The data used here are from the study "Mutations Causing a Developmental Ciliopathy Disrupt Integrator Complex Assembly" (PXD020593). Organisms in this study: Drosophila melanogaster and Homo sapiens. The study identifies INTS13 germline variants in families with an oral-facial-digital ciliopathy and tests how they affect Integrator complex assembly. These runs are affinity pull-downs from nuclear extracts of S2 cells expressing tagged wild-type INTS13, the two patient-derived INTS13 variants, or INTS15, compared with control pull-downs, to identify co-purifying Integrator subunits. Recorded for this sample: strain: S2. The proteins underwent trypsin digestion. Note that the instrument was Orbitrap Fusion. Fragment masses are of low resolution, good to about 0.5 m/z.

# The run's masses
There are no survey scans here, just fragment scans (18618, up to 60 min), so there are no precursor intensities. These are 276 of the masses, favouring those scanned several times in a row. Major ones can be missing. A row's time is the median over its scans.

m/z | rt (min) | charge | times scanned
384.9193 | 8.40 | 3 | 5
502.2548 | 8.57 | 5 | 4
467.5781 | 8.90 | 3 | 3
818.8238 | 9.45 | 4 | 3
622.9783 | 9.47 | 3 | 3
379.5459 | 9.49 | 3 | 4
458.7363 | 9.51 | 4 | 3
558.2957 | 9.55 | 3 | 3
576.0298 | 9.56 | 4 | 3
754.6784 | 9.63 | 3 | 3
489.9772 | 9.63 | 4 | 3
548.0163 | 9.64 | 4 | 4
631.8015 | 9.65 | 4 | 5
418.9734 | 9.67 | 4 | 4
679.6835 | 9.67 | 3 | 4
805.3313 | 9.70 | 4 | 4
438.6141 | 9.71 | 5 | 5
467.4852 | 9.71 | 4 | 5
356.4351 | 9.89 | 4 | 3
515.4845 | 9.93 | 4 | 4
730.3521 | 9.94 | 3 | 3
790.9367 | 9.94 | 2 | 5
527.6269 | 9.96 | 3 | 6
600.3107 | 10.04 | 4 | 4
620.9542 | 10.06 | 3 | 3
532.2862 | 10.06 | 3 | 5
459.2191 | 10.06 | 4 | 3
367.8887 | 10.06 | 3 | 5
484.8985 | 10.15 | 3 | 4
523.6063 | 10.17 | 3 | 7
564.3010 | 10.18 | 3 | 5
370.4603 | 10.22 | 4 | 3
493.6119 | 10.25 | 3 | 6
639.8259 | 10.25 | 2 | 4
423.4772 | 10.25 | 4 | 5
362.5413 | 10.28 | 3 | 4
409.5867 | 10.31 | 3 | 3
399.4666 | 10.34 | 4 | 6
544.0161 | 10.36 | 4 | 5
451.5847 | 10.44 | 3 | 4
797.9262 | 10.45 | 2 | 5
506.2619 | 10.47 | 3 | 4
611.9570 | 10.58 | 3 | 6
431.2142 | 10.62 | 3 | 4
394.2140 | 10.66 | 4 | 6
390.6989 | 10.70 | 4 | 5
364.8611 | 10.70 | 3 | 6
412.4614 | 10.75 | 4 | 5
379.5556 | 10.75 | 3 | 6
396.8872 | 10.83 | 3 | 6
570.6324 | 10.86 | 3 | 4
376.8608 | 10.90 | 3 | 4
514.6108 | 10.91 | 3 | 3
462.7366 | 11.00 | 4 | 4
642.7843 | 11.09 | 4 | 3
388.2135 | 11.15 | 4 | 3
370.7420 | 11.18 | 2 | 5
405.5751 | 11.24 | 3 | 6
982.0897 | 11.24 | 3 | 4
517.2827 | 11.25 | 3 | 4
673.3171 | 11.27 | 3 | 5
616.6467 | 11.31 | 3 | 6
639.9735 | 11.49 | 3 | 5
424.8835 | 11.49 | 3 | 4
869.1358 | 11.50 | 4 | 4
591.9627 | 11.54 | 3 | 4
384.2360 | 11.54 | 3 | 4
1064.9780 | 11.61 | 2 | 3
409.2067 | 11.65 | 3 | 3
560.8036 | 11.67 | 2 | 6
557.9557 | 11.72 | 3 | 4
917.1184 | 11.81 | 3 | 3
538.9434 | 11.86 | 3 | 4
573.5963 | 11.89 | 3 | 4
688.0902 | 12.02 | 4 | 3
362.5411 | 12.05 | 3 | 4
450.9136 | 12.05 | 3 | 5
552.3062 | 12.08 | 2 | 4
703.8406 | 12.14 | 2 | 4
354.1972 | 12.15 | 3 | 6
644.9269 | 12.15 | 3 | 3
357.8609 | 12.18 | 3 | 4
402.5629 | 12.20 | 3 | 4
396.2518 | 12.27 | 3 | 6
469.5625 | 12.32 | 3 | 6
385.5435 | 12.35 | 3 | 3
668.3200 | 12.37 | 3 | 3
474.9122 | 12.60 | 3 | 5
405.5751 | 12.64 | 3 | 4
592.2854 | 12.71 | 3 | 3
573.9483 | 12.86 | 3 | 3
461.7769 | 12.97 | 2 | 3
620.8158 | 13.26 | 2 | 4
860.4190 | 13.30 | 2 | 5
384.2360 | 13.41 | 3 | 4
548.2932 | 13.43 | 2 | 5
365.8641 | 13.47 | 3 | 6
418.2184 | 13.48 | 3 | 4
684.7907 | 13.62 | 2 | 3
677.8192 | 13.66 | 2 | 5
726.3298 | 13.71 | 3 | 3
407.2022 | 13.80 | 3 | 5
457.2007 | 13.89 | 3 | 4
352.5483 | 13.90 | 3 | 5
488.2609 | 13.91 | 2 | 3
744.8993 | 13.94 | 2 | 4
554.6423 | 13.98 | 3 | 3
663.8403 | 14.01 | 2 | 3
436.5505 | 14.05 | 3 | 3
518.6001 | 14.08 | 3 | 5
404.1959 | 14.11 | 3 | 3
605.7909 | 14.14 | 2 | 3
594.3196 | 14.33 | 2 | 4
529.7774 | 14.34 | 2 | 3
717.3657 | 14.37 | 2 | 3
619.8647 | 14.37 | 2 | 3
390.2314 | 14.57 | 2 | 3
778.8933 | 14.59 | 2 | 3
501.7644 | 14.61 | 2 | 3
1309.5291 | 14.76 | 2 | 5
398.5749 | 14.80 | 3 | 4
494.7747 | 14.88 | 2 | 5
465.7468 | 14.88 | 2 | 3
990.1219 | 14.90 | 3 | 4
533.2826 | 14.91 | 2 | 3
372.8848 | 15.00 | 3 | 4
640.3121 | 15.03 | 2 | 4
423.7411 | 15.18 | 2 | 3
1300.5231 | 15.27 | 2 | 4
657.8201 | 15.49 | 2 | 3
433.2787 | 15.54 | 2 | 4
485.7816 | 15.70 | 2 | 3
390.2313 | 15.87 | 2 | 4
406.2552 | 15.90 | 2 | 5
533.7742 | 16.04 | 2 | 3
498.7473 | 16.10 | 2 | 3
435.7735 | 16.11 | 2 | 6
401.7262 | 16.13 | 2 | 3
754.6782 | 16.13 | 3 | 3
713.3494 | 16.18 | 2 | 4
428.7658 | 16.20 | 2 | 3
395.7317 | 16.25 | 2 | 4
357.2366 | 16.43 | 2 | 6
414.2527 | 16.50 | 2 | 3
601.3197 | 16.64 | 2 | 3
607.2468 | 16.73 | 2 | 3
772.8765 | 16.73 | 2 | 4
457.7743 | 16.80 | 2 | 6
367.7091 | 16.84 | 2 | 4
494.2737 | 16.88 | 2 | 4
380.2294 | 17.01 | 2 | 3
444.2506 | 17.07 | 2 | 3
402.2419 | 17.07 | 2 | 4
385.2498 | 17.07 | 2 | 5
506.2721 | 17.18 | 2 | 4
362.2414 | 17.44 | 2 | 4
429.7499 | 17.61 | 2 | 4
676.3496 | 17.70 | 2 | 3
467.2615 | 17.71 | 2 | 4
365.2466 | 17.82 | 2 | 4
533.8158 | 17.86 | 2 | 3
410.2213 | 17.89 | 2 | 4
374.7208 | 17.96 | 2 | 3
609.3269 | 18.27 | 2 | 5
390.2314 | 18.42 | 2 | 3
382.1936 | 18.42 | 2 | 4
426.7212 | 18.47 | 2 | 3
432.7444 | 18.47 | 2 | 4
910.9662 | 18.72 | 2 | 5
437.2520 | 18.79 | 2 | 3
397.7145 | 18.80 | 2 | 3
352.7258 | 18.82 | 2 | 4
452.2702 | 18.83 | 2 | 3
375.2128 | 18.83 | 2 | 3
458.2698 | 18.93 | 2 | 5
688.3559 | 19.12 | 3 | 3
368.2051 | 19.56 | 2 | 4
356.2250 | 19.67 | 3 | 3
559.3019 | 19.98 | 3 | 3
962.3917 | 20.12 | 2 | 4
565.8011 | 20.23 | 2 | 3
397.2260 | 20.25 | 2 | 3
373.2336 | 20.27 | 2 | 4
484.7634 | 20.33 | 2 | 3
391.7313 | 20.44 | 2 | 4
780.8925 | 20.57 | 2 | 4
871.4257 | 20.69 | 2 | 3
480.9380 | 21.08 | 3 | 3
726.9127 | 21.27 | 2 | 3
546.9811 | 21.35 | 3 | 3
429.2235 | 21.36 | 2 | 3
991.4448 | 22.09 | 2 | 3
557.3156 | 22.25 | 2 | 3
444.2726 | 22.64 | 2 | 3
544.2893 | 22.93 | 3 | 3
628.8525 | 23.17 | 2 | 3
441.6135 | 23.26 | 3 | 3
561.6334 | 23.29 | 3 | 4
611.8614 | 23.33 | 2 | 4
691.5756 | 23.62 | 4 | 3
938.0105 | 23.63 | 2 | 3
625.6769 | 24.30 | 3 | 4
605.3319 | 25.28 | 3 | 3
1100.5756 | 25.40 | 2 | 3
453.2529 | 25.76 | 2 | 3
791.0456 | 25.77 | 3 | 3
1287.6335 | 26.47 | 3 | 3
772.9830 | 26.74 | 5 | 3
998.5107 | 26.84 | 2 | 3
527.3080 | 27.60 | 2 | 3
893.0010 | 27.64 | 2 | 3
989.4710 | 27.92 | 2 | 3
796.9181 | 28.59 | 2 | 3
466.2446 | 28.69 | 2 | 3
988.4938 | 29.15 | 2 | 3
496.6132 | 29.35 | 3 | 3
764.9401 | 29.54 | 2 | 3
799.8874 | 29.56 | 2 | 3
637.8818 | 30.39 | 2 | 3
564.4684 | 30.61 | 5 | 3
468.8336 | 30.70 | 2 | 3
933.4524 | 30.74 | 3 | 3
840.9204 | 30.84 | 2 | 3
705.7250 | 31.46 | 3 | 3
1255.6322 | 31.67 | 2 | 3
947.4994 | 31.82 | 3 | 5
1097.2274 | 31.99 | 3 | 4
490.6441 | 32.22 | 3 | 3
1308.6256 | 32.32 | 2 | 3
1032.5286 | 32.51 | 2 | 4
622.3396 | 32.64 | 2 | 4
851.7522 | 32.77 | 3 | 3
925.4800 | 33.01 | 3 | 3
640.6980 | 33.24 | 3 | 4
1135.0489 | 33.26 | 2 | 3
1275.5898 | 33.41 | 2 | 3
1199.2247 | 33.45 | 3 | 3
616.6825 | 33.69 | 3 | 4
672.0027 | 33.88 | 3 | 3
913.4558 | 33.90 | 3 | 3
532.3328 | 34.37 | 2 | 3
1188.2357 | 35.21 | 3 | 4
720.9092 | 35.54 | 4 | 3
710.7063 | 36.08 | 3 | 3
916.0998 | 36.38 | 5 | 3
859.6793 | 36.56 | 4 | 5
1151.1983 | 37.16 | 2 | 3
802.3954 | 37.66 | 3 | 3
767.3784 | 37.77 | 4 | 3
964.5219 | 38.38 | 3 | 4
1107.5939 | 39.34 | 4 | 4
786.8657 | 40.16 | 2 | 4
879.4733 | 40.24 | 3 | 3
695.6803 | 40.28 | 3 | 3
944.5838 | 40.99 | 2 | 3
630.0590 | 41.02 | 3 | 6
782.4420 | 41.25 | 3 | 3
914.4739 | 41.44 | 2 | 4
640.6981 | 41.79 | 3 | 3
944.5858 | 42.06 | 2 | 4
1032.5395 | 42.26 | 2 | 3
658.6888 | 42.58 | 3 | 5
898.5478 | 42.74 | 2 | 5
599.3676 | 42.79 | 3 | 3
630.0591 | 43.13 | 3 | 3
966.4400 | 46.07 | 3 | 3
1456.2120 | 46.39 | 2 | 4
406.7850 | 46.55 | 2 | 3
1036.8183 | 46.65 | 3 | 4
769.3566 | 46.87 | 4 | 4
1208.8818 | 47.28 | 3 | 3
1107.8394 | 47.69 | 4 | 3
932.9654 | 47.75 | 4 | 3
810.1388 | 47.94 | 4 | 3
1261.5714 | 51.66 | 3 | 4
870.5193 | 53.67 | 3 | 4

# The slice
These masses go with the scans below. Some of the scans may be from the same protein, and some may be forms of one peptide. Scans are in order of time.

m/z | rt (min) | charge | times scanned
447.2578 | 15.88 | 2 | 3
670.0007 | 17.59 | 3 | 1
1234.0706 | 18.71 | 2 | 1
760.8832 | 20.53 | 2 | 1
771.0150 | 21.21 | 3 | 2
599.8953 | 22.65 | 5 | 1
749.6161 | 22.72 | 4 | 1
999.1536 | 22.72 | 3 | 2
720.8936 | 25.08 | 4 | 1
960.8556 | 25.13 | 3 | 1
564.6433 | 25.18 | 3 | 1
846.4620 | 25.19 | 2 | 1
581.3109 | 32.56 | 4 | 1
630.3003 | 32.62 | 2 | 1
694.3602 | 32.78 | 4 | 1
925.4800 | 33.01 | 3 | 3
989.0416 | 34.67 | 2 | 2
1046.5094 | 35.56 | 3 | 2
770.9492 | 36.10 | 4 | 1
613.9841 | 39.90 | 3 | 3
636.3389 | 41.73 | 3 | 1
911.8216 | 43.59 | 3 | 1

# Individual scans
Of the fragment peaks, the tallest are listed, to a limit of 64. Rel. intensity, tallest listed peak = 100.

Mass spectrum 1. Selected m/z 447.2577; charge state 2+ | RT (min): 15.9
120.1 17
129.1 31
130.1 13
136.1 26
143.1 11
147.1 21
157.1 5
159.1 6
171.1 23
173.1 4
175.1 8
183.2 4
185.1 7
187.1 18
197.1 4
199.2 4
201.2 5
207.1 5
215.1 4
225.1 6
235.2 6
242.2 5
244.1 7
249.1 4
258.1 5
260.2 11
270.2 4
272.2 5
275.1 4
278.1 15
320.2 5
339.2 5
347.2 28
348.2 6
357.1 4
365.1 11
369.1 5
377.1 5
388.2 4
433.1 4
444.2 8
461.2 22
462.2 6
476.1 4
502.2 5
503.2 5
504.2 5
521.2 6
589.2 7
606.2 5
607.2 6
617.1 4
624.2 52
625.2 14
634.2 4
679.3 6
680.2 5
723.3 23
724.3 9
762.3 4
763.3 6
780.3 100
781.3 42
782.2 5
What each peak is:
  147.1 y1+
  260.2 y2+
  347.2 y3+
  461.2 y4+
  624.2 y5+
  723.3 y6+
  780.3 y7+
  171.1 b2+
  270.2 b3+
  433.1 b4+
  634.2 b6+
  129.1 y1-H2O+
  444.2 y4-NH3+
  762.3 y7-H2O+
  617.1 b6-NH3+
  143.1 a2+
  136.1 immonium Y
  462.2 y4+ isotope
  625.2 y5+ isotope
  724.3 y6+ isotope
  781.3 y7+ isotope
Best candidate: IGVYNSLK [near certain]
Source protein: Integrator complex subunit 3 (IntS3, Q7PLS8)

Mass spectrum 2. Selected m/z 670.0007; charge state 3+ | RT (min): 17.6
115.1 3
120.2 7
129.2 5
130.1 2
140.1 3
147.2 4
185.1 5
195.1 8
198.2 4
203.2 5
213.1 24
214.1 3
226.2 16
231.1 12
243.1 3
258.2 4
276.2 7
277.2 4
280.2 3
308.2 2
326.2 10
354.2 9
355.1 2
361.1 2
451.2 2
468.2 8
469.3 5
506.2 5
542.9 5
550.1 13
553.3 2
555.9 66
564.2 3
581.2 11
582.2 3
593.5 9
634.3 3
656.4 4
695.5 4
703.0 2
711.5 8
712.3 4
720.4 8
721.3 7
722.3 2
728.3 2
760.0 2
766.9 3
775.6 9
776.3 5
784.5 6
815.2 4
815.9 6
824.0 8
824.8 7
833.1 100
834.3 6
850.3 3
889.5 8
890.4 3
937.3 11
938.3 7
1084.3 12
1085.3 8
What each peak is:
  147.2 y1+
  276.2 y2+
  506.2 y4+
  634.3 y5+
  850.3 y7+
  937.3 y8+
  1084.3 y9+
  542.9 y9++
  656.4 y11++
  720.4 y12++
  784.5 y13++
  833.1 y14++
  555.9 y14+++
  889.5 y15++
  593.5 y15+++
  231.1 b2+
  258.2 y2-H2O+
  711.5 y12-H2O++
  213.1 b2-H2O+
  326.2 b3-H2O+
  120.2 immonium F
  938.3 y8+ isotope
  1085.3 y9+ isotope
Best candidate: ETLPQQNIFSESKTEEK [near certain]
Source protein: Integrator complex subunit 3 (IntS3, Q7PLS8)

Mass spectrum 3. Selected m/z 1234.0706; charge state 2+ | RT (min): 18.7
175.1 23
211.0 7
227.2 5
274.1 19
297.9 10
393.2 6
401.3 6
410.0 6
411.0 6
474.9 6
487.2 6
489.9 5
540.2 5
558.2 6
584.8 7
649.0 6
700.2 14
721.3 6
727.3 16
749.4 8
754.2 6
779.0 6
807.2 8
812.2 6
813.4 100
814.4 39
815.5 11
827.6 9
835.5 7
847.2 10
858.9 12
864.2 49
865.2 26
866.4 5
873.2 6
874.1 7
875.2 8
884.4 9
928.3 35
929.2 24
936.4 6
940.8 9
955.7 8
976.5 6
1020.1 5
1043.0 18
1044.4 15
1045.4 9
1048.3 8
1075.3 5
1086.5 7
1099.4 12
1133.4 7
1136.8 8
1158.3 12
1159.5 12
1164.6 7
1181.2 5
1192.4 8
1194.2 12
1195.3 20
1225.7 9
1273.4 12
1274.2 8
What each peak is:
  175.1 y1+
  274.1 y2+
  700.2 y6+
  813.4 y7+
  928.3 y8+
  1158.3 y10+
  1273.4 y11+
  393.2 b3+
  864.2 b7+
  1194.2 b10+
  884.4 b15++
  847.2 b7-NH3+
  721.3 a6+
  1225.7 precursor-NH3++
  814.4 y7+ isotope
  865.2 b7+ isotope
  929.2 y8+ isotope
  1274.2 y11+ isotope
Best candidate: RVHNIEDNTDDDDDLPLSEVR [near certain]
Source protein: Integrator complex subunit 3 (IntS3, Q7PLS8)

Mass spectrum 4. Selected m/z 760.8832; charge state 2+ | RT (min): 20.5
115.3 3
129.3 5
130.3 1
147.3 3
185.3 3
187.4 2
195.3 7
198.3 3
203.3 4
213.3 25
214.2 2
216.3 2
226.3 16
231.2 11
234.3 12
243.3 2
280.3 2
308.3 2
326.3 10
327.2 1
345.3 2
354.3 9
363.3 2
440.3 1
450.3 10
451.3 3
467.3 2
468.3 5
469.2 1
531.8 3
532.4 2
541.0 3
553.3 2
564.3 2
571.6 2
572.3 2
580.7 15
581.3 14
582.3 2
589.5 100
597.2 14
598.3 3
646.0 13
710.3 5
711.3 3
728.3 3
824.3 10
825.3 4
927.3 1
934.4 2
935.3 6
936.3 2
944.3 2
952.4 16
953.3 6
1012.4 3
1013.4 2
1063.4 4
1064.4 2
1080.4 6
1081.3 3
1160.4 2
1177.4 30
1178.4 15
Compared with scan 2, this peptide measures about 487.23 Da lighter. Shared peaks include scan 2's b2+. Moved by the same mass, divided by the ion's charge: scan 2's y7+ to 363.3 (y3+ here), y8+ to 450.3 (y4+ here), y9+ to 597.2 (y5+ here), y14++ to 589.5 (y10++ here), y15++ to 646.0 (y11++ here).
What each peak is:
  234.3 y2+
  363.3 y3+
  450.3 y4+
  597.2 y5+
  710.3 y6+
  824.3 y7+
  952.4 y8+
  1080.4 y9+
  1177.4 y10+
  589.5 y10++
  646.0 y11++
  231.2 b2+
  934.4 y8-H2O+
  935.3 y8-NH3+
  1063.4 y9-NH3+
  1160.4 y10-NH3+
  213.3 b2-H2O+
  326.3 b3-H2O+
  451.3 y4+ isotope
  598.3 y5+ isotope
  711.3 y6+ isotope
  825.3 y7+ isotope
  936.3 y8-NH3+ isotope
  953.3 y8+ isotope
  1064.4 y9-NH3+ isotope
  1081.3 y9+ isotope
  1178.4 y10+ isotope
Best candidate: ETLPQQNIFSESK [near certain]
Source protein: Integrator complex subunit 3 (IntS3, Q7PLS8)

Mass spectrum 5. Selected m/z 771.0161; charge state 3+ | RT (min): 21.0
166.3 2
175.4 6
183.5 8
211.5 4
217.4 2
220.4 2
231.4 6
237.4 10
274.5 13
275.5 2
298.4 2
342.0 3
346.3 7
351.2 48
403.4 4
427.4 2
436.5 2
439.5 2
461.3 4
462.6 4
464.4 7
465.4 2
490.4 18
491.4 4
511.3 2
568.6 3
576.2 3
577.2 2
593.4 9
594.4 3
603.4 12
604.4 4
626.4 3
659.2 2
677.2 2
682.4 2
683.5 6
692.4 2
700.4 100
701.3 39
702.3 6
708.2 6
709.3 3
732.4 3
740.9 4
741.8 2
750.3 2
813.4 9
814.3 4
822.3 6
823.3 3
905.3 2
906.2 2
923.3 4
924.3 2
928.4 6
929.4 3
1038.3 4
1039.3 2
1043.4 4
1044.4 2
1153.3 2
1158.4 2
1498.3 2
Relative to scan 3, this peptide measures about 156.10 Da lighter. Shared peaks include scan 3's y2+, y6+, y7+ and y8+. Shifted by that mass: scan 3's b3+ to 237.4 (b2+ here), b7+ to 708.2 (b6+ here).
What each peak is:
  274.5 y2+
  403.4 y3+
  490.4 y4+
  603.4 y5+
  700.4 y6+
  813.4 y7+
  928.4 y8+
  237.4 b2+
  351.2 b3+
  464.4 b4+
  593.4 b5+
  708.2 b6+
  822.3 b7+
  682.4 y6-H2O+
  576.2 b5-NH3+
  740.9 b13-H2O++
  465.4 b4+ isotope
  491.4 y4+ isotope
  594.4 b5+ isotope
  604.4 y5+ isotope
  701.3 y6+ isotope
  709.3 b6+ isotope
  814.3 y7+ isotope
  823.3 b7+ isotope
  929.4 y8+ isotope
Best candidate: VHNIEDNTDDDDDLPLSEVR [near certain]
Source protein: Integrator complex subunit 3 (IntS3, Q7PLS8)

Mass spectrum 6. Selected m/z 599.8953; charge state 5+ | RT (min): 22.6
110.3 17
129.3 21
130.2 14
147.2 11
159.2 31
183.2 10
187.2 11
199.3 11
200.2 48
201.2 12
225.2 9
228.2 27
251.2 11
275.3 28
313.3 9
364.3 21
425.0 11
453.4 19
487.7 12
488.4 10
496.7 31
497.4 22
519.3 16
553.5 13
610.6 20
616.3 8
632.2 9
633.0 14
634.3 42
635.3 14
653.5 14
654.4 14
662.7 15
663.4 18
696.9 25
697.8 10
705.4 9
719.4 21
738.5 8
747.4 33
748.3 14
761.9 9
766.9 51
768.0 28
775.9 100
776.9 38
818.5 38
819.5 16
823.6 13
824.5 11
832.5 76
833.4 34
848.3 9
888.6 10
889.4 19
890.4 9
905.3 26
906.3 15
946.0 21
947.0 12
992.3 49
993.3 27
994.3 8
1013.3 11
What each peak is:
  147.2 y1+
  275.3 y2+
  519.3 y4+
  634.3 y5+
  747.4 y6+
  848.3 y7+
  905.3 y8+
  453.4 y8++
  496.7 y9++
  553.5 y10++
  364.3 b3+
  1013.3 b8+
  696.9 b11++
  775.9 b13++
  832.5 b14++
  946.0 b16++
  616.3 y5-H2O+
  766.9 b13-H2O++
  823.6 b14-H2O++
  992.3 y9+ or y18++
  748.3 y6+ isotope
  906.3 y8+ isotope
Best candidate: ILHC(cam)ENMDLHETGLINISGTIDEDKK [near certain]
Source protein: Integrator complex subunit 3 (IntS3, Q7PLS8)

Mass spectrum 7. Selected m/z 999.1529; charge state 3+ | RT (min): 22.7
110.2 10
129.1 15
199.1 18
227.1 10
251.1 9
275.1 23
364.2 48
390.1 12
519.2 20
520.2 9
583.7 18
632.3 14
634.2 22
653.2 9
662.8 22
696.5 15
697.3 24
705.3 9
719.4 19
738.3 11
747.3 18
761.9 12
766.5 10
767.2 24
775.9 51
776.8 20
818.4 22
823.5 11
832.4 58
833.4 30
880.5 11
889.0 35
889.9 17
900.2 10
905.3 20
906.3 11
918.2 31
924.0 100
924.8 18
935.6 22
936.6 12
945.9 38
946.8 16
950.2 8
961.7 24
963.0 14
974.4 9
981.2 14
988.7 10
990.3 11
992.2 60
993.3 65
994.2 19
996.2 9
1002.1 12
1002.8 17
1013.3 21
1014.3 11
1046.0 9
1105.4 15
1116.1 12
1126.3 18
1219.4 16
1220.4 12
Same neutral mass as scan 6, at another charge and at about the same time. Shared peaks include that scan's b13++, b14++, b16++, y2+, y4+, y5+, y6+ and y8+.
What each peak is:
  275.1 y2+
  390.1 y3+
  519.2 y4+
  634.2 y5+
  747.3 y6+
  905.3 y8+
  1105.4 y10+
  1219.4 y11+
  935.6 y17++
  924.0 y24+++
  227.1 b2+
  364.2 b3+
  653.2 b5+
  767.2 b6+
  1013.3 b8+
  1126.3 b9+
  632.3 b10++
  775.9 b13++
  832.4 b14++
  889.0 b15++
  945.9 b16++
  1046.0 b18++
  974.4 y9-H2O+
  1116.1 b20-H2O++
  199.1 a2+
  992.2 y9+ or y18++
  993.3 precursor-H2O+++
  520.2 y4+ isotope
  906.3 y8+ isotope
  1014.3 b8+ isotope
  1220.4 y11+ isotope
Best candidate: ILHC(cam)ENMDLHETGLINISGTIDEDKK [near certain]
Source protein: Integrator complex subunit 3 (IntS3, Q7PLS8)

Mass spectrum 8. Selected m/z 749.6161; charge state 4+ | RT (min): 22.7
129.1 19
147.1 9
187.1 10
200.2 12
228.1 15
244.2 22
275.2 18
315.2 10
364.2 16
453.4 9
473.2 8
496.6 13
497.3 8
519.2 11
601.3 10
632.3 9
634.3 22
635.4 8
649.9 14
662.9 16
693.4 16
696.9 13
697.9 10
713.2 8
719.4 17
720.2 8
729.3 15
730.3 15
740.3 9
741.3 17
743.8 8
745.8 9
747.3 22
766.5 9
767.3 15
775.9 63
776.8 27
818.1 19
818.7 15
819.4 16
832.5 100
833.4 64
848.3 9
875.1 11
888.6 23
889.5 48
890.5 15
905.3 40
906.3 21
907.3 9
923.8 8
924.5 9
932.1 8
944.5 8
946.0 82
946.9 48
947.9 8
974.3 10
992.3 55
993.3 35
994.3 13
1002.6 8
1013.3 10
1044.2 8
Same neutral mass as scan 7, at another charge and at about the same time. Shared peaks include scan 7's b13++, b14++, b16++, y2+, y4+, y5+, y6+ and y8+.
What each peak is:
  147.1 y1+
  275.2 y2+
  519.2 y4+
  634.3 y5+
  747.3 y6+
  848.3 y7+
  905.3 y8+
  453.4 y8++
  364.2 b3+
  767.3 b6+
  632.3 b10++
  696.9 b11++
  775.9 b13++
  832.5 b14++
  946.0 b16++
  1002.6 b17++
  729.3 y6-H2O+
  992.3 y9+ or y18++
  906.3 y8+ isotope
Best candidate: ILHC(cam)ENMDLHETGLINISGTIDEDKK [near certain]
Source protein: Integrator complex subunit 3 (IntS3, Q7PLS8)

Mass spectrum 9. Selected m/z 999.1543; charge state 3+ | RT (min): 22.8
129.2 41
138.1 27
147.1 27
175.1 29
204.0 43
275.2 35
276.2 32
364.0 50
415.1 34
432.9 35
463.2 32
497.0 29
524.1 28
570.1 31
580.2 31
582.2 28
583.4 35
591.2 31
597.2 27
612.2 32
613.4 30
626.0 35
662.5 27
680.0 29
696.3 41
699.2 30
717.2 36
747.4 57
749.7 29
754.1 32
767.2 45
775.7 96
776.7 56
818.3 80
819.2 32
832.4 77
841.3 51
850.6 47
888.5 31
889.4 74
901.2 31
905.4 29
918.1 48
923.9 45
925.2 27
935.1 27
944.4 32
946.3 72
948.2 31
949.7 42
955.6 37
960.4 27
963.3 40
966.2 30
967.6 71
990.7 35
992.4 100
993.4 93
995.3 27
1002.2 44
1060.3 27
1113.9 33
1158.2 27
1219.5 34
The same neutral mass as scan 6, in a different charge state and at about the same time. The peaks in common include that scan's b13++, b14++, b16++, y1+, y2+, y6+, y8+ and y9++.
What each peak is:
  147.1 y1+
  275.2 y2+
  138.1 y2++
  747.4 y6+
  905.4 y8+
  992.4 y9+
  497.0 y9++
  1219.5 y11+
  923.9 y24+++
  524.1 b4+
  775.7 b13++
  832.4 b14++
  889.4 b15++
  946.3 b16++
  995.3 b8-H2O+
Best candidate: ILHC(cam)ENMDLHETGLINISGTIDEDKK [near certain]
Source protein: Integrator complex subunit 3 (IntS3, Q7PLS8)

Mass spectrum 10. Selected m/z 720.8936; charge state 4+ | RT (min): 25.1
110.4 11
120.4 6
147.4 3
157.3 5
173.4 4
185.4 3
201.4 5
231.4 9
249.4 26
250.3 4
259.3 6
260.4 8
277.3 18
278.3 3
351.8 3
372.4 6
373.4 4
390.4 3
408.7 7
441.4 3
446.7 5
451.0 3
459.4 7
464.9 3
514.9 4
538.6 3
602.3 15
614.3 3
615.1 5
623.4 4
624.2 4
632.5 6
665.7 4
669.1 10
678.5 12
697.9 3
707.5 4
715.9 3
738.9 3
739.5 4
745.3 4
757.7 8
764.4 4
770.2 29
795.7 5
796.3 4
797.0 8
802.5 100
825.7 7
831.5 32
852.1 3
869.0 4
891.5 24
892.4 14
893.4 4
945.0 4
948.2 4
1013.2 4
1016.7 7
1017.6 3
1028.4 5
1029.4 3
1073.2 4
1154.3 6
What each peak is:
  147.4 y1+
  260.4 y2+
  891.5 y8+
  795.7 y14++
  852.1 y15++
  1013.2 y18++
  1154.3 y21++
  770.2 y21+++
  802.5 y22+++
  831.5 y23+++
  277.3 b2+
  390.4 b3+
  678.5 y6-NH3+
  259.3 b2-H2O+
  459.4 b4-H2O+
  249.4 a2+
  110.4 immonium H
  892.4 y8+ isotope
Best candidate: EFLSPPANHGQLLFTSLHPVQGHILK [near certain]
Source protein: Integrator complex subunit 3 (IntS3, Q7PLS8)

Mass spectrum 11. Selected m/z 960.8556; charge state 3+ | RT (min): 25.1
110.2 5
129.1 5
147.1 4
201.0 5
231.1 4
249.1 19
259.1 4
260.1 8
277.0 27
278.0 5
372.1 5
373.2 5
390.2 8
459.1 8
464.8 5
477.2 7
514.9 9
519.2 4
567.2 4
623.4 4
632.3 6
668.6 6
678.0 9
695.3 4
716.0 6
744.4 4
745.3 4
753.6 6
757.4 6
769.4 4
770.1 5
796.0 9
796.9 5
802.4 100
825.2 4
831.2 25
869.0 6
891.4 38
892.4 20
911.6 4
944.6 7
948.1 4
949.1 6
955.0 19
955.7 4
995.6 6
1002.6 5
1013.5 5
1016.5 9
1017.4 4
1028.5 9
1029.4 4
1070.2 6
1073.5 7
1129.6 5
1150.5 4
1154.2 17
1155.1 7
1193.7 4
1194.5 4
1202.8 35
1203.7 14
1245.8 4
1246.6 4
Same neutral mass as scan 10, in a different charge state and at about the same time. Shared peaks include that scan's b2+, b3+, y1+, y2+, y8+, y21++ and y22+++.
What each peak is:
  147.1 y1+
  260.1 y2+
  373.2 y3+
  567.2 y5+
  695.3 y6+
  891.4 y8+
  1028.5 y9+
  514.9 y9++
  944.6 y17++
  1070.2 y19++
  1154.2 y21++
  1202.8 y22++
  802.4 y22+++
  277.0 b2+
  390.2 b3+
  477.2 b4+
  995.6 b18++
  259.1 b2-H2O+
  372.1 b3-H2O+
  459.1 b4-H2O+
  249.1 a2+
  1150.5 a11+
  955.0 precursor-H2O+++
  892.4 y8+ isotope
  1029.4 y9+ isotope
Best candidate: EFLSPPANHGQLLFTSLHPVQGHILK [near certain]
Source protein: Integrator complex subunit 3 (IntS3, Q7PLS8)

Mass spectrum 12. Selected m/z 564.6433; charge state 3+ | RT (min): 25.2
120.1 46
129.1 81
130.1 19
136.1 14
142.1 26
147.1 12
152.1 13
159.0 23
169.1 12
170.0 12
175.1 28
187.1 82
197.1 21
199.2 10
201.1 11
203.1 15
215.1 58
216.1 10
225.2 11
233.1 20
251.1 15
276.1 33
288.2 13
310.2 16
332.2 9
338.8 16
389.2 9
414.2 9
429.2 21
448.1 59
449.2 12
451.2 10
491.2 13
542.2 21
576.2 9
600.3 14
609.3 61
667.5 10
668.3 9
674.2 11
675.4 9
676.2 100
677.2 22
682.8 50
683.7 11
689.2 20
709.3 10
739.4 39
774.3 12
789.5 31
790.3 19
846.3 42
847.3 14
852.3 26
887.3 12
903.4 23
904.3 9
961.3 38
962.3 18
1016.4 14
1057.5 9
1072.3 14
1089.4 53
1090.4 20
What each peak is:
  175.1 y1+
  288.2 y2+
  448.1 y3+
  676.2 y5+
  338.8 y5++
  961.3 y8+
  1089.4 y9+
  609.3 y10++
  682.8 y11++
  739.4 y12++
  215.1 b2+
  903.4 b8+
  1016.4 b9+
  197.1 b2-H2O+
  310.2 b3-H2O+
  187.1 a2+
  789.5 y6+ or y13++
  846.3 y7+ or b7+
  120.1 immonium F
  449.2 y3+ isotope
  677.2 y5+ isotope
  904.3 b8+ isotope
  962.3 y8+ isotope
  1090.4 y9+ isotope
Best candidate: LTIFKQDGLIDC(cam)IR [near certain]
Source protein: Integrator complex subunit 3 (IntS3, Q7PLS8)

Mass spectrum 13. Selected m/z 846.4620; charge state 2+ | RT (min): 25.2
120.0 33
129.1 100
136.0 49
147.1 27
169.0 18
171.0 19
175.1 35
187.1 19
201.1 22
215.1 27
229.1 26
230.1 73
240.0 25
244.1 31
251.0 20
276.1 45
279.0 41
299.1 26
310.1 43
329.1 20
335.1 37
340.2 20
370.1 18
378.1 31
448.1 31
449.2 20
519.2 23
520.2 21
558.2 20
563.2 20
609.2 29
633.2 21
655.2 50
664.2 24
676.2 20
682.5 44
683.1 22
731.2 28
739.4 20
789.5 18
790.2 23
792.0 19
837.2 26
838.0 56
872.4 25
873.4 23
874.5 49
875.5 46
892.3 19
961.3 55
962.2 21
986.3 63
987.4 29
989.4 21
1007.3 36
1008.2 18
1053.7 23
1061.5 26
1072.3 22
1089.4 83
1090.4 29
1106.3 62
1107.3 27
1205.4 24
Same neutral mass as scan 12, at another charge and at about the same time. The peaks in common include that scan's b2+, y1+, y3+, y5+, y8+, y9+, y10++ and y12++.
What each peak is:
  175.1 y1+
  448.1 y3+
  563.2 y4+
  676.2 y5+
  789.5 y6+
  961.3 y8+
  1089.4 y9+
  609.2 y10++
  739.4 y12++
  215.1 b2+
  731.2 b6+
  310.1 b3-H2O+
  187.1 a2+
  837.2 precursor-H2O++
  120.0 immonium F
  962.2 y8+ isotope
  1090.4 y9+ isotope
Best candidate: LTIFKQDGLIDC(cam)IR [near certain]
Source protein: Integrator complex subunit 3 (IntS3, Q7PLS8)

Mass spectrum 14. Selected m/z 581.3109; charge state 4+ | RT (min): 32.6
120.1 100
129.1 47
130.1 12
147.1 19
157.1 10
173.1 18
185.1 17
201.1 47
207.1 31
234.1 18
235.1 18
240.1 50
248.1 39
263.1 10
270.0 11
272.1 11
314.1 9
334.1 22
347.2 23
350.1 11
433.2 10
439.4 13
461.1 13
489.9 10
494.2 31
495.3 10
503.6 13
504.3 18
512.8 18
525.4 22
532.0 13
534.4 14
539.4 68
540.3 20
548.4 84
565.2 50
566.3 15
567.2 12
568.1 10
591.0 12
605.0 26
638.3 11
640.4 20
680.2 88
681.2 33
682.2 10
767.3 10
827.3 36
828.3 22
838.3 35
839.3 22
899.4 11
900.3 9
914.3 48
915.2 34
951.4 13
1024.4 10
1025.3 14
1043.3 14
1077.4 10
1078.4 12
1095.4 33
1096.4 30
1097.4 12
What each peak is:
  147.1 y1+
  248.1 y2+
  347.2 y3+
  494.2 y4+
  565.2 y5+
  680.2 y6+
  827.3 y7+
  914.3 y8+
  1043.3 y9+
  1024.4 b9+
  512.8 b9++
  1095.4 b10+
  605.0 b11++
  640.4 b12++
  1025.3 y9-H2O+
  240.1 b2-H2O+
  539.4 b10-H2O++
  548.4 b10++ or b15+++
  120.1 immonium F
  495.3 y4+ isotope
  566.3 y5+ isotope
  681.2 y6+ isotope
  828.3 y7+ isotope
  915.2 y8+ isotope
Best candidate: EKPKVELAEAIAESFDAFVTK [near certain]
Source protein: Integrator complex subunit 3 (IntS3, Q7PLS8)

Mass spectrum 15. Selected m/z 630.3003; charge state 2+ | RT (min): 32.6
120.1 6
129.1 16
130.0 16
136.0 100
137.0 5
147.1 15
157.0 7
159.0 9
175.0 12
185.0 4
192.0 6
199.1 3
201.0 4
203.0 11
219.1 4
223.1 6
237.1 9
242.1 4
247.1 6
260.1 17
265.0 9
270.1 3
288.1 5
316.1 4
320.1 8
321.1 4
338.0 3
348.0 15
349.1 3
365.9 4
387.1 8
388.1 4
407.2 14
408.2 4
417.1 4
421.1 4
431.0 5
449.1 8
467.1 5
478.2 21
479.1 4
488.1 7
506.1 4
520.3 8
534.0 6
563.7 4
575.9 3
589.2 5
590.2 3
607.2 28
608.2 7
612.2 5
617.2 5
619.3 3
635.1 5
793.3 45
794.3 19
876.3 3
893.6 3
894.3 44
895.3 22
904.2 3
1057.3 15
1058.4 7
What each peak is:
  147.1 y1+
  260.1 y2+
  407.2 y3+
  478.2 y4+
  607.2 y5+
  793.3 y6+
  894.3 y7+
  1057.3 y8+
  203.0 b2+
  365.9 b3+
  467.1 b4+
  129.1 y1-H2O+
  242.1 y2-H2O+
  589.2 y5-H2O+
  876.3 y7-H2O+
  520.3 y8-H2O++
  185.0 b2-H2O+
  348.0 b3-H2O+
  449.1 b4-H2O+
  635.1 b5-H2O+
  175.0 a2+
  338.0 a3+
  120.1 immonium F
  136.0 immonium Y
  159.0 immonium W
  408.2 y3+ isotope
  479.1 y4+ isotope
  608.2 y5+ isotope
  794.3 y6+ isotope
  895.3 y7+ isotope
  1058.4 y8+ isotope
Best candidate: N(deam)SYTWEAFLK [near certain]
Source protein: Integrator complex subunit 3 (IntS3, Q7PLS8)

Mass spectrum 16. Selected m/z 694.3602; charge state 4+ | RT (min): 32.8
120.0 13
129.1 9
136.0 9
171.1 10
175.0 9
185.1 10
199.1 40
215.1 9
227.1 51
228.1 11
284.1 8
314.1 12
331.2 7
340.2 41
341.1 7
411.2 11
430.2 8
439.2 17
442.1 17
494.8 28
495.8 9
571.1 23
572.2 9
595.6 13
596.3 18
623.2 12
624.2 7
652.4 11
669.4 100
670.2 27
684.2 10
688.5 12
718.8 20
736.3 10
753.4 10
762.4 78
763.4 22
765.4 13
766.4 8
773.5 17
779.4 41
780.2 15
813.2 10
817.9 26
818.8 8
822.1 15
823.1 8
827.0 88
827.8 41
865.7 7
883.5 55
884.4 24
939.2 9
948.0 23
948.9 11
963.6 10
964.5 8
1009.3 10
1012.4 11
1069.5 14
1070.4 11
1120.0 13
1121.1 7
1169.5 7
What each peak is:
  175.0 y1+
  331.2 y2+
  430.2 y7++
  494.8 y8++
  718.8 y12++
  762.4 y13++
  827.0 y14++
  883.5 y15++
  948.0 y16++
  1012.4 y17++
  1069.5 y18++
  1120.0 y19++
  779.4 y20+++
  227.1 b2+
  340.2 b3+
  439.2 b4+
  314.1 y2-NH3+
  199.1 a2+
  411.2 a4+
  1009.3 b9+ or b18++
  120.0 immonium F
Best candidate: ILLVPTDQEIESVFSDETAENLRR [near certain]
Source protein: Integrator complex subunit 3 (IntS3, Q7PLS8)

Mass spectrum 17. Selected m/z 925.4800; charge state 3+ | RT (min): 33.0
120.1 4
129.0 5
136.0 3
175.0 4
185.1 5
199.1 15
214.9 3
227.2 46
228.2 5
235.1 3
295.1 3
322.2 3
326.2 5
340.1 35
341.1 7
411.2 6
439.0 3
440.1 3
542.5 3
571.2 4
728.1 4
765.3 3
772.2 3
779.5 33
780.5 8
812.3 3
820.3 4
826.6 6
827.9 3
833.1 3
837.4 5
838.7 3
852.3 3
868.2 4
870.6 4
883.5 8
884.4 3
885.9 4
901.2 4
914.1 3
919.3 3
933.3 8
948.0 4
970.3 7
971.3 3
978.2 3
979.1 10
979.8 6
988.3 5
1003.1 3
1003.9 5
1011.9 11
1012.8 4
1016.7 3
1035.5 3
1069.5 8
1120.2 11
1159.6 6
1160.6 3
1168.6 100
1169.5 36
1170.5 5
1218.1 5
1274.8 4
The same neutral mass as scan 16, in a different charge state and at about the same time. The peaks in common include that scan's b3+, y1+, y15++, y16++, y17++, y18++, y19++ and y20+++.
What each peak is:
  175.0 y1+
  883.5 y15++
  948.0 y16++
  1011.9 y17++
  1069.5 y18++
  1120.2 y19++
  1168.6 y20++
  779.5 y20+++
  1218.1 y21++
  1274.8 y22++
  227.2 b2+
  340.1 b3+
  322.2 b3-H2O+
  199.1 a2+
  120.1 immonium F
Best candidate: ILLVPTDQEIESVFSDETAENLRR [very likely]
Source protein: Integrator complex subunit 3 (IntS3, Q7PLS8)

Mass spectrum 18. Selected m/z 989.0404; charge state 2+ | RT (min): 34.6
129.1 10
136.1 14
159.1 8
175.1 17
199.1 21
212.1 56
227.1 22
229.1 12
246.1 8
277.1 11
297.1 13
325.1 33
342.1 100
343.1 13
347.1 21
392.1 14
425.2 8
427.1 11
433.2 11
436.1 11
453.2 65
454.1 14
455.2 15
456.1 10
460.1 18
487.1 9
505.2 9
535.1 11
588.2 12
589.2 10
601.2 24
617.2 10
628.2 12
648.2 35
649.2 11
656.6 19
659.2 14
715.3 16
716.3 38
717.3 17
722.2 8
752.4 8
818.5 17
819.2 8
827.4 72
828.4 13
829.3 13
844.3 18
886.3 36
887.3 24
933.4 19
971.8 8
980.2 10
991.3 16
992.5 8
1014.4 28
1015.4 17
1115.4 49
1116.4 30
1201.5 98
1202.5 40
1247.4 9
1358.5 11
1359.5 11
What each peak is:
  175.1 y1+
  246.1 y2+
  347.1 y3+
  460.1 y4+
  588.2 y5+
  659.2 y6+
  716.3 y7+
  886.3 y9+
  1014.4 y10+
  1115.4 y11+
  1358.5 y13+
  227.1 b2+
  342.1 b3+
  455.2 b4+
  229.1 y2-NH3+
  199.1 a2+
  427.1 a4+
  980.2 precursor-NH3++
  136.1 immonium Y
  159.1 immonium W
  717.3 y7+ isotope
  887.3 y9+ isotope
  1015.4 y10+ isotope
  1116.4 y11+ isotope
  1359.5 y13+ isotope
Best candidate: LLDLYGWTQGLGAQITAR as its M+1 isotope [very likely] or (pyro)-QVIPNLQPLFESPKLDR [long shot]
The fragments do not clearly separate these candidates.
Source protein: Protein hu-li tai shao (hts, Q02645)

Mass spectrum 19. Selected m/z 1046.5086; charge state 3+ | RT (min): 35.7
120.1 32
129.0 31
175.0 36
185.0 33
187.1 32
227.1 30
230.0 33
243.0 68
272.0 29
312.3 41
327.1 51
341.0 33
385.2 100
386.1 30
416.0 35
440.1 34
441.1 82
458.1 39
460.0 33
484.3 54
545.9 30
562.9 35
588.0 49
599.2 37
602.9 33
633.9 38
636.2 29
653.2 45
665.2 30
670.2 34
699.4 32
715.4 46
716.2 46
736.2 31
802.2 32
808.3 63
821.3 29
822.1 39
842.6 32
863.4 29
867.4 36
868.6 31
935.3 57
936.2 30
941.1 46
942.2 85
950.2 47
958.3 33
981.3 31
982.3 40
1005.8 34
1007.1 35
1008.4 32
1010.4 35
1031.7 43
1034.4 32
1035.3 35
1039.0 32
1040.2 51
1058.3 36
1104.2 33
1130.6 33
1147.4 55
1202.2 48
What each peak is:
  175.0 y1+
  385.2 y3+
  484.3 y4+
  599.2 y5+
  736.2 y6+
  935.3 y8+
  1034.4 y9+
  942.2 y15++
  1005.8 y16++
  458.1 b4+
  665.2 y16-H2O+++
  440.1 b4-H2O+
  716.2 b6-H2O+
  120.1 immonium F
  386.1 y3+ isotope
  936.2 y8+ isotope
Best candidate: QSLEFETYEQFC(cam)LWQ(deam)IVQAHDVPLR [toss-up] or QSLEFETYEQFC(cam)LWQIVQAHDVPLR as its M+1 isotope [long shot] or QSLEFETYEQ(deam)FC(cam)LWQIVQAHDVPLR [long shot]
Source protein: Integrator complex subunit 3 (IntS3, Q7PLS8)

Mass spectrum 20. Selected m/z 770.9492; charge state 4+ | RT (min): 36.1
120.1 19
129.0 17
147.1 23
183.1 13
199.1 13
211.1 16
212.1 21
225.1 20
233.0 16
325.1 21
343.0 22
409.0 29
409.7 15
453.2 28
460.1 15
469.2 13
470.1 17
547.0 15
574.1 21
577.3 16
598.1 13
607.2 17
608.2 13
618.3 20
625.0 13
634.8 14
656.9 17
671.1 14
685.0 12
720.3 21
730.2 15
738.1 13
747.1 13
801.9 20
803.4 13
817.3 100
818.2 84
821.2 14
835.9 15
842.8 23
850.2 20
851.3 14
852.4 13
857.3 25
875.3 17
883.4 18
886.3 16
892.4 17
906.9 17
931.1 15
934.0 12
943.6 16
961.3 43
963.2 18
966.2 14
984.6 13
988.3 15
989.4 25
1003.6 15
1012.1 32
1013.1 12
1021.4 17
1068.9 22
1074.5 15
What each peak is:
  147.1 y1+
  460.1 y4+
  607.2 y5+
  720.3 y6+
  817.3 y7+
  934.0 y16++
  875.3 b8+
  988.3 b9+
  850.2 b15++
  1012.1 b18++
  1068.9 b19++
  129.0 y1-H2O+
  120.1 immonium F
Best candidate: IGVYNSLKLILEKQVIPNLQPLFESPK [near certain]
Source protein: Integrator complex subunit 3 (IntS3, Q7PLS8)

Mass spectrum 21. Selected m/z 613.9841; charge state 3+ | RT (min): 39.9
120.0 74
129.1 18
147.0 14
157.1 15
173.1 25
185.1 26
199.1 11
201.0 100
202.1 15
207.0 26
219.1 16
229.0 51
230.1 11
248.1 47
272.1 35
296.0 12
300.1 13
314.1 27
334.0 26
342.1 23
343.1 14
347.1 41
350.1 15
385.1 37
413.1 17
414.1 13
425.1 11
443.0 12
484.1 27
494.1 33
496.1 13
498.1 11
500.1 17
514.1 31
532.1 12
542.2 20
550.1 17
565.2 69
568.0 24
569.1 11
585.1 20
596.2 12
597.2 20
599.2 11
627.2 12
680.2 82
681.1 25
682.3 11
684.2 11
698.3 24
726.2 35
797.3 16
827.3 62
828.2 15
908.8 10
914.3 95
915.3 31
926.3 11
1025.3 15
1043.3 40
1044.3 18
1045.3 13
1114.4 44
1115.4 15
Against scan 14, this peptide measures about 482.28 Da lighter. Shared peaks include that scan's y2+, y3+, y4+, y5+, y6+, y7+, y8+ and y9+. Moved by the same mass: scan 14's b9+ to 542.2 (b5+ here).
What each peak is:
  147.0 y1+
  248.1 y2+
  347.1 y3+
  494.1 y4+
  565.2 y5+
  680.2 y6+
  827.3 y7+
  914.3 y8+
  1043.3 y9+
  1114.4 y10+
  229.0 b2+
  342.1 b3+
  413.1 b4+
  542.2 b5+
  726.2 b7+
  797.3 b8+
  926.3 b9+
  1025.3 y9-H2O+
  498.1 b10-H2O++
  201.0 a2+
  314.1 a3+
  385.1 a4+
  698.3 a7+
  120.0 immonium F
  681.1 y6+ isotope
  828.2 y7+ isotope
  915.3 y8+ isotope
  1044.3 y9+ isotope
  1115.4 y10+ isotope
Best candidate: VELAEAIAESFDAFVTK [near certain]
Source protein: Integrator complex subunit 3 (IntS3, Q7PLS8)

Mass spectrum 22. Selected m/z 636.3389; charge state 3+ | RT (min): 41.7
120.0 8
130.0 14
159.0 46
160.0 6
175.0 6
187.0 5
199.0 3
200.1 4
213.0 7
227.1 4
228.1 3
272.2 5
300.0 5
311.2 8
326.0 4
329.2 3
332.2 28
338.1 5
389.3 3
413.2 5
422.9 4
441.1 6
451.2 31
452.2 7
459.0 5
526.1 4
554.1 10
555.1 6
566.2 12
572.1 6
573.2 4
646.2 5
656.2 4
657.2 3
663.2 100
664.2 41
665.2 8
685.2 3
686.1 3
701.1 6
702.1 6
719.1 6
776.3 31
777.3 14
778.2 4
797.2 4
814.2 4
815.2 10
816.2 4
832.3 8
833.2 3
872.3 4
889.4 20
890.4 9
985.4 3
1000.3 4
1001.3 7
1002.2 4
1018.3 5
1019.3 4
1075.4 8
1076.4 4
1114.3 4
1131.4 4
What each peak is:
  175.0 y1+
  338.1 y2+
  451.2 y3+
  566.2 y4+
  663.2 y5+
  332.2 y5++
  776.3 y6+
  1075.4 y8+
  459.0 b4+
  572.1 b5+
  1018.3 b8+
  1131.4 b9+
  646.2 y5-NH3+
  441.1 b4-H2O+
  554.1 b5-H2O+
  701.1 b6-H2O+
  702.1 b6-NH3+
  815.2 b7-NH3+
  1001.3 b8-NH3+
  889.4 y7+ or y14++
  120.0 immonium F
  159.0 immonium W
  452.2 y3+ isotope
  664.2 y5+ isotope
  777.3 y6+ isotope
  816.2 b7-NH3+ isotope
  1002.2 b8-NH3+ isotope
  1019.3 b8+ isotope
  1076.4 y8+ isotope
Best candidate: ENTNIFLWLLPDIYR [near certain]
Source protein: Integrator complex subunit 3 (IntS3, Q7PLS8)

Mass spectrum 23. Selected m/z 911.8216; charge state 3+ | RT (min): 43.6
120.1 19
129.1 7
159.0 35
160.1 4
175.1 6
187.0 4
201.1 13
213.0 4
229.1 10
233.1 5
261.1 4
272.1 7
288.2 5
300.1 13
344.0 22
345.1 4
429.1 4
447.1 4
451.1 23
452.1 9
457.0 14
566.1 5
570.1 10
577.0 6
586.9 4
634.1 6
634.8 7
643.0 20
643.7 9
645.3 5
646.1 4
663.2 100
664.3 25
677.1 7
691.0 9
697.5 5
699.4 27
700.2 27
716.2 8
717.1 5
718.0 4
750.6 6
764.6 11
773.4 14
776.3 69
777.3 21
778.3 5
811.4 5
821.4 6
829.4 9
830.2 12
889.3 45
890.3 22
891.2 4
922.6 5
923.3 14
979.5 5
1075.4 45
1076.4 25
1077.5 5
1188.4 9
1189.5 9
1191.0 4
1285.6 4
Relative to scan 22, the neutral mass is about 826.45 Da heavier. The peaks in common include scan 22's y1+, y3+, y4+, y5+, y6+ and y8+. Shifted by that mass: scan 22's b4+ to 1285.6 (b11+ here).
What each peak is:
  175.1 y1+
  451.1 y3+
  566.1 y4+
  663.2 y5+
  776.3 y6+
  889.3 y7+
  1075.4 y8+
  1188.4 y9+
  344.0 b3+
  457.0 b4+
  570.1 b5+
  1285.6 b11+
  643.0 b11++
  773.4 b13++
  923.3 b15++
  979.5 b16++
  634.1 b11-H2O++
  429.1 a4+
  229.1 b2+ or b4++
  830.2 b14++ or y20-NH3+++
  120.1 immonium F
  159.0 immonium W
  452.1 y3+ isotope
  664.3 y5+ isotope
  777.3 y6+ isotope
  890.3 y7+ isotope
  1076.4 y8+ isotope
Best candidate: DLDLLEKENTNIFLWLLPDIYR [near certain]
Source protein: Integrator complex subunit 3 (IntS3, Q7PLS8)

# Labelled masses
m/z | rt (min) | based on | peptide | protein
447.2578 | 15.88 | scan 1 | IGVYNSLK | IntS3
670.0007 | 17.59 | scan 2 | ETLPQQNIFSESKTEEK | IntS3
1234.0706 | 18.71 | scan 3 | RVHNIEDNTDDDDDLPLSEVR | IntS3
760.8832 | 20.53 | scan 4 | ETLPQQNIFSESK | IntS3
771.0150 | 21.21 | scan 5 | VHNIEDNTDDDDDLPLSEVR | IntS3
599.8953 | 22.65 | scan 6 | ILHC(cam)ENMDLHETGLINISGTIDEDKK | IntS3
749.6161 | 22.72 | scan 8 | ILHC(cam)ENMDLHETGLINISGTIDEDKK | IntS3
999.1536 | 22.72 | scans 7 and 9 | ILHC(cam)ENMDLHETGLINISGTIDEDKK | IntS3
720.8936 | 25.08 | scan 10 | EFLSPPANHGQLLFTSLHPVQGHILK | IntS3
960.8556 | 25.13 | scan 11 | EFLSPPANHGQLLFTSLHPVQGHILK | IntS3
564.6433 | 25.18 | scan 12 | LTIFKQDGLIDC(cam)IR | IntS3
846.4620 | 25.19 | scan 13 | LTIFKQDGLIDC(cam)IR | IntS3
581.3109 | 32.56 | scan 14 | EKPKVELAEAIAESFDAFVTK | IntS3
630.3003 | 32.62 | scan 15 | N(deam)SYTWEAFLK | IntS3
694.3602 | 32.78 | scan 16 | ILLVPTDQEIESVFSDETAENLRR | IntS3
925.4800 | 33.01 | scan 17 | ILLVPTDQEIESVFSDETAENLRR | IntS3
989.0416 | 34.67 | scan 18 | LLDLYGWTQGLGAQITAR as its M+1 isotope | hts
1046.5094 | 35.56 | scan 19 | QSLEFETYEQFC(cam)LWQ(deam)IVQAHDVPLR (modification uncertain) | IntS3
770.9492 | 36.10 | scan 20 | IGVYNSLKLILEKQVIPNLQPLFESPK | IntS3
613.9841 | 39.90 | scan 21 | VELAEAIAESFDAFVTK | IntS3
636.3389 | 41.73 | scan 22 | ENTNIFLWLLPDIYR | IntS3
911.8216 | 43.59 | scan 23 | DLDLLEKENTNIFLWLLPDIYR | IntS3

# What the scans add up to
- Scans 1, 2, 3, 4, 5, 6, 7, 8, 9, 10, 11, 12, 13, 14, 15, 16, 17, 19, 20, 21, 22 and 23: 16 peptides of Integrator complex subunit 3 (IntS3, Q7PLS8). These scans cover residues 431-457, 472-497, 504-573, 576-596, 598-607, 635-651, 742-763 and 800-838 of its 1068 residues.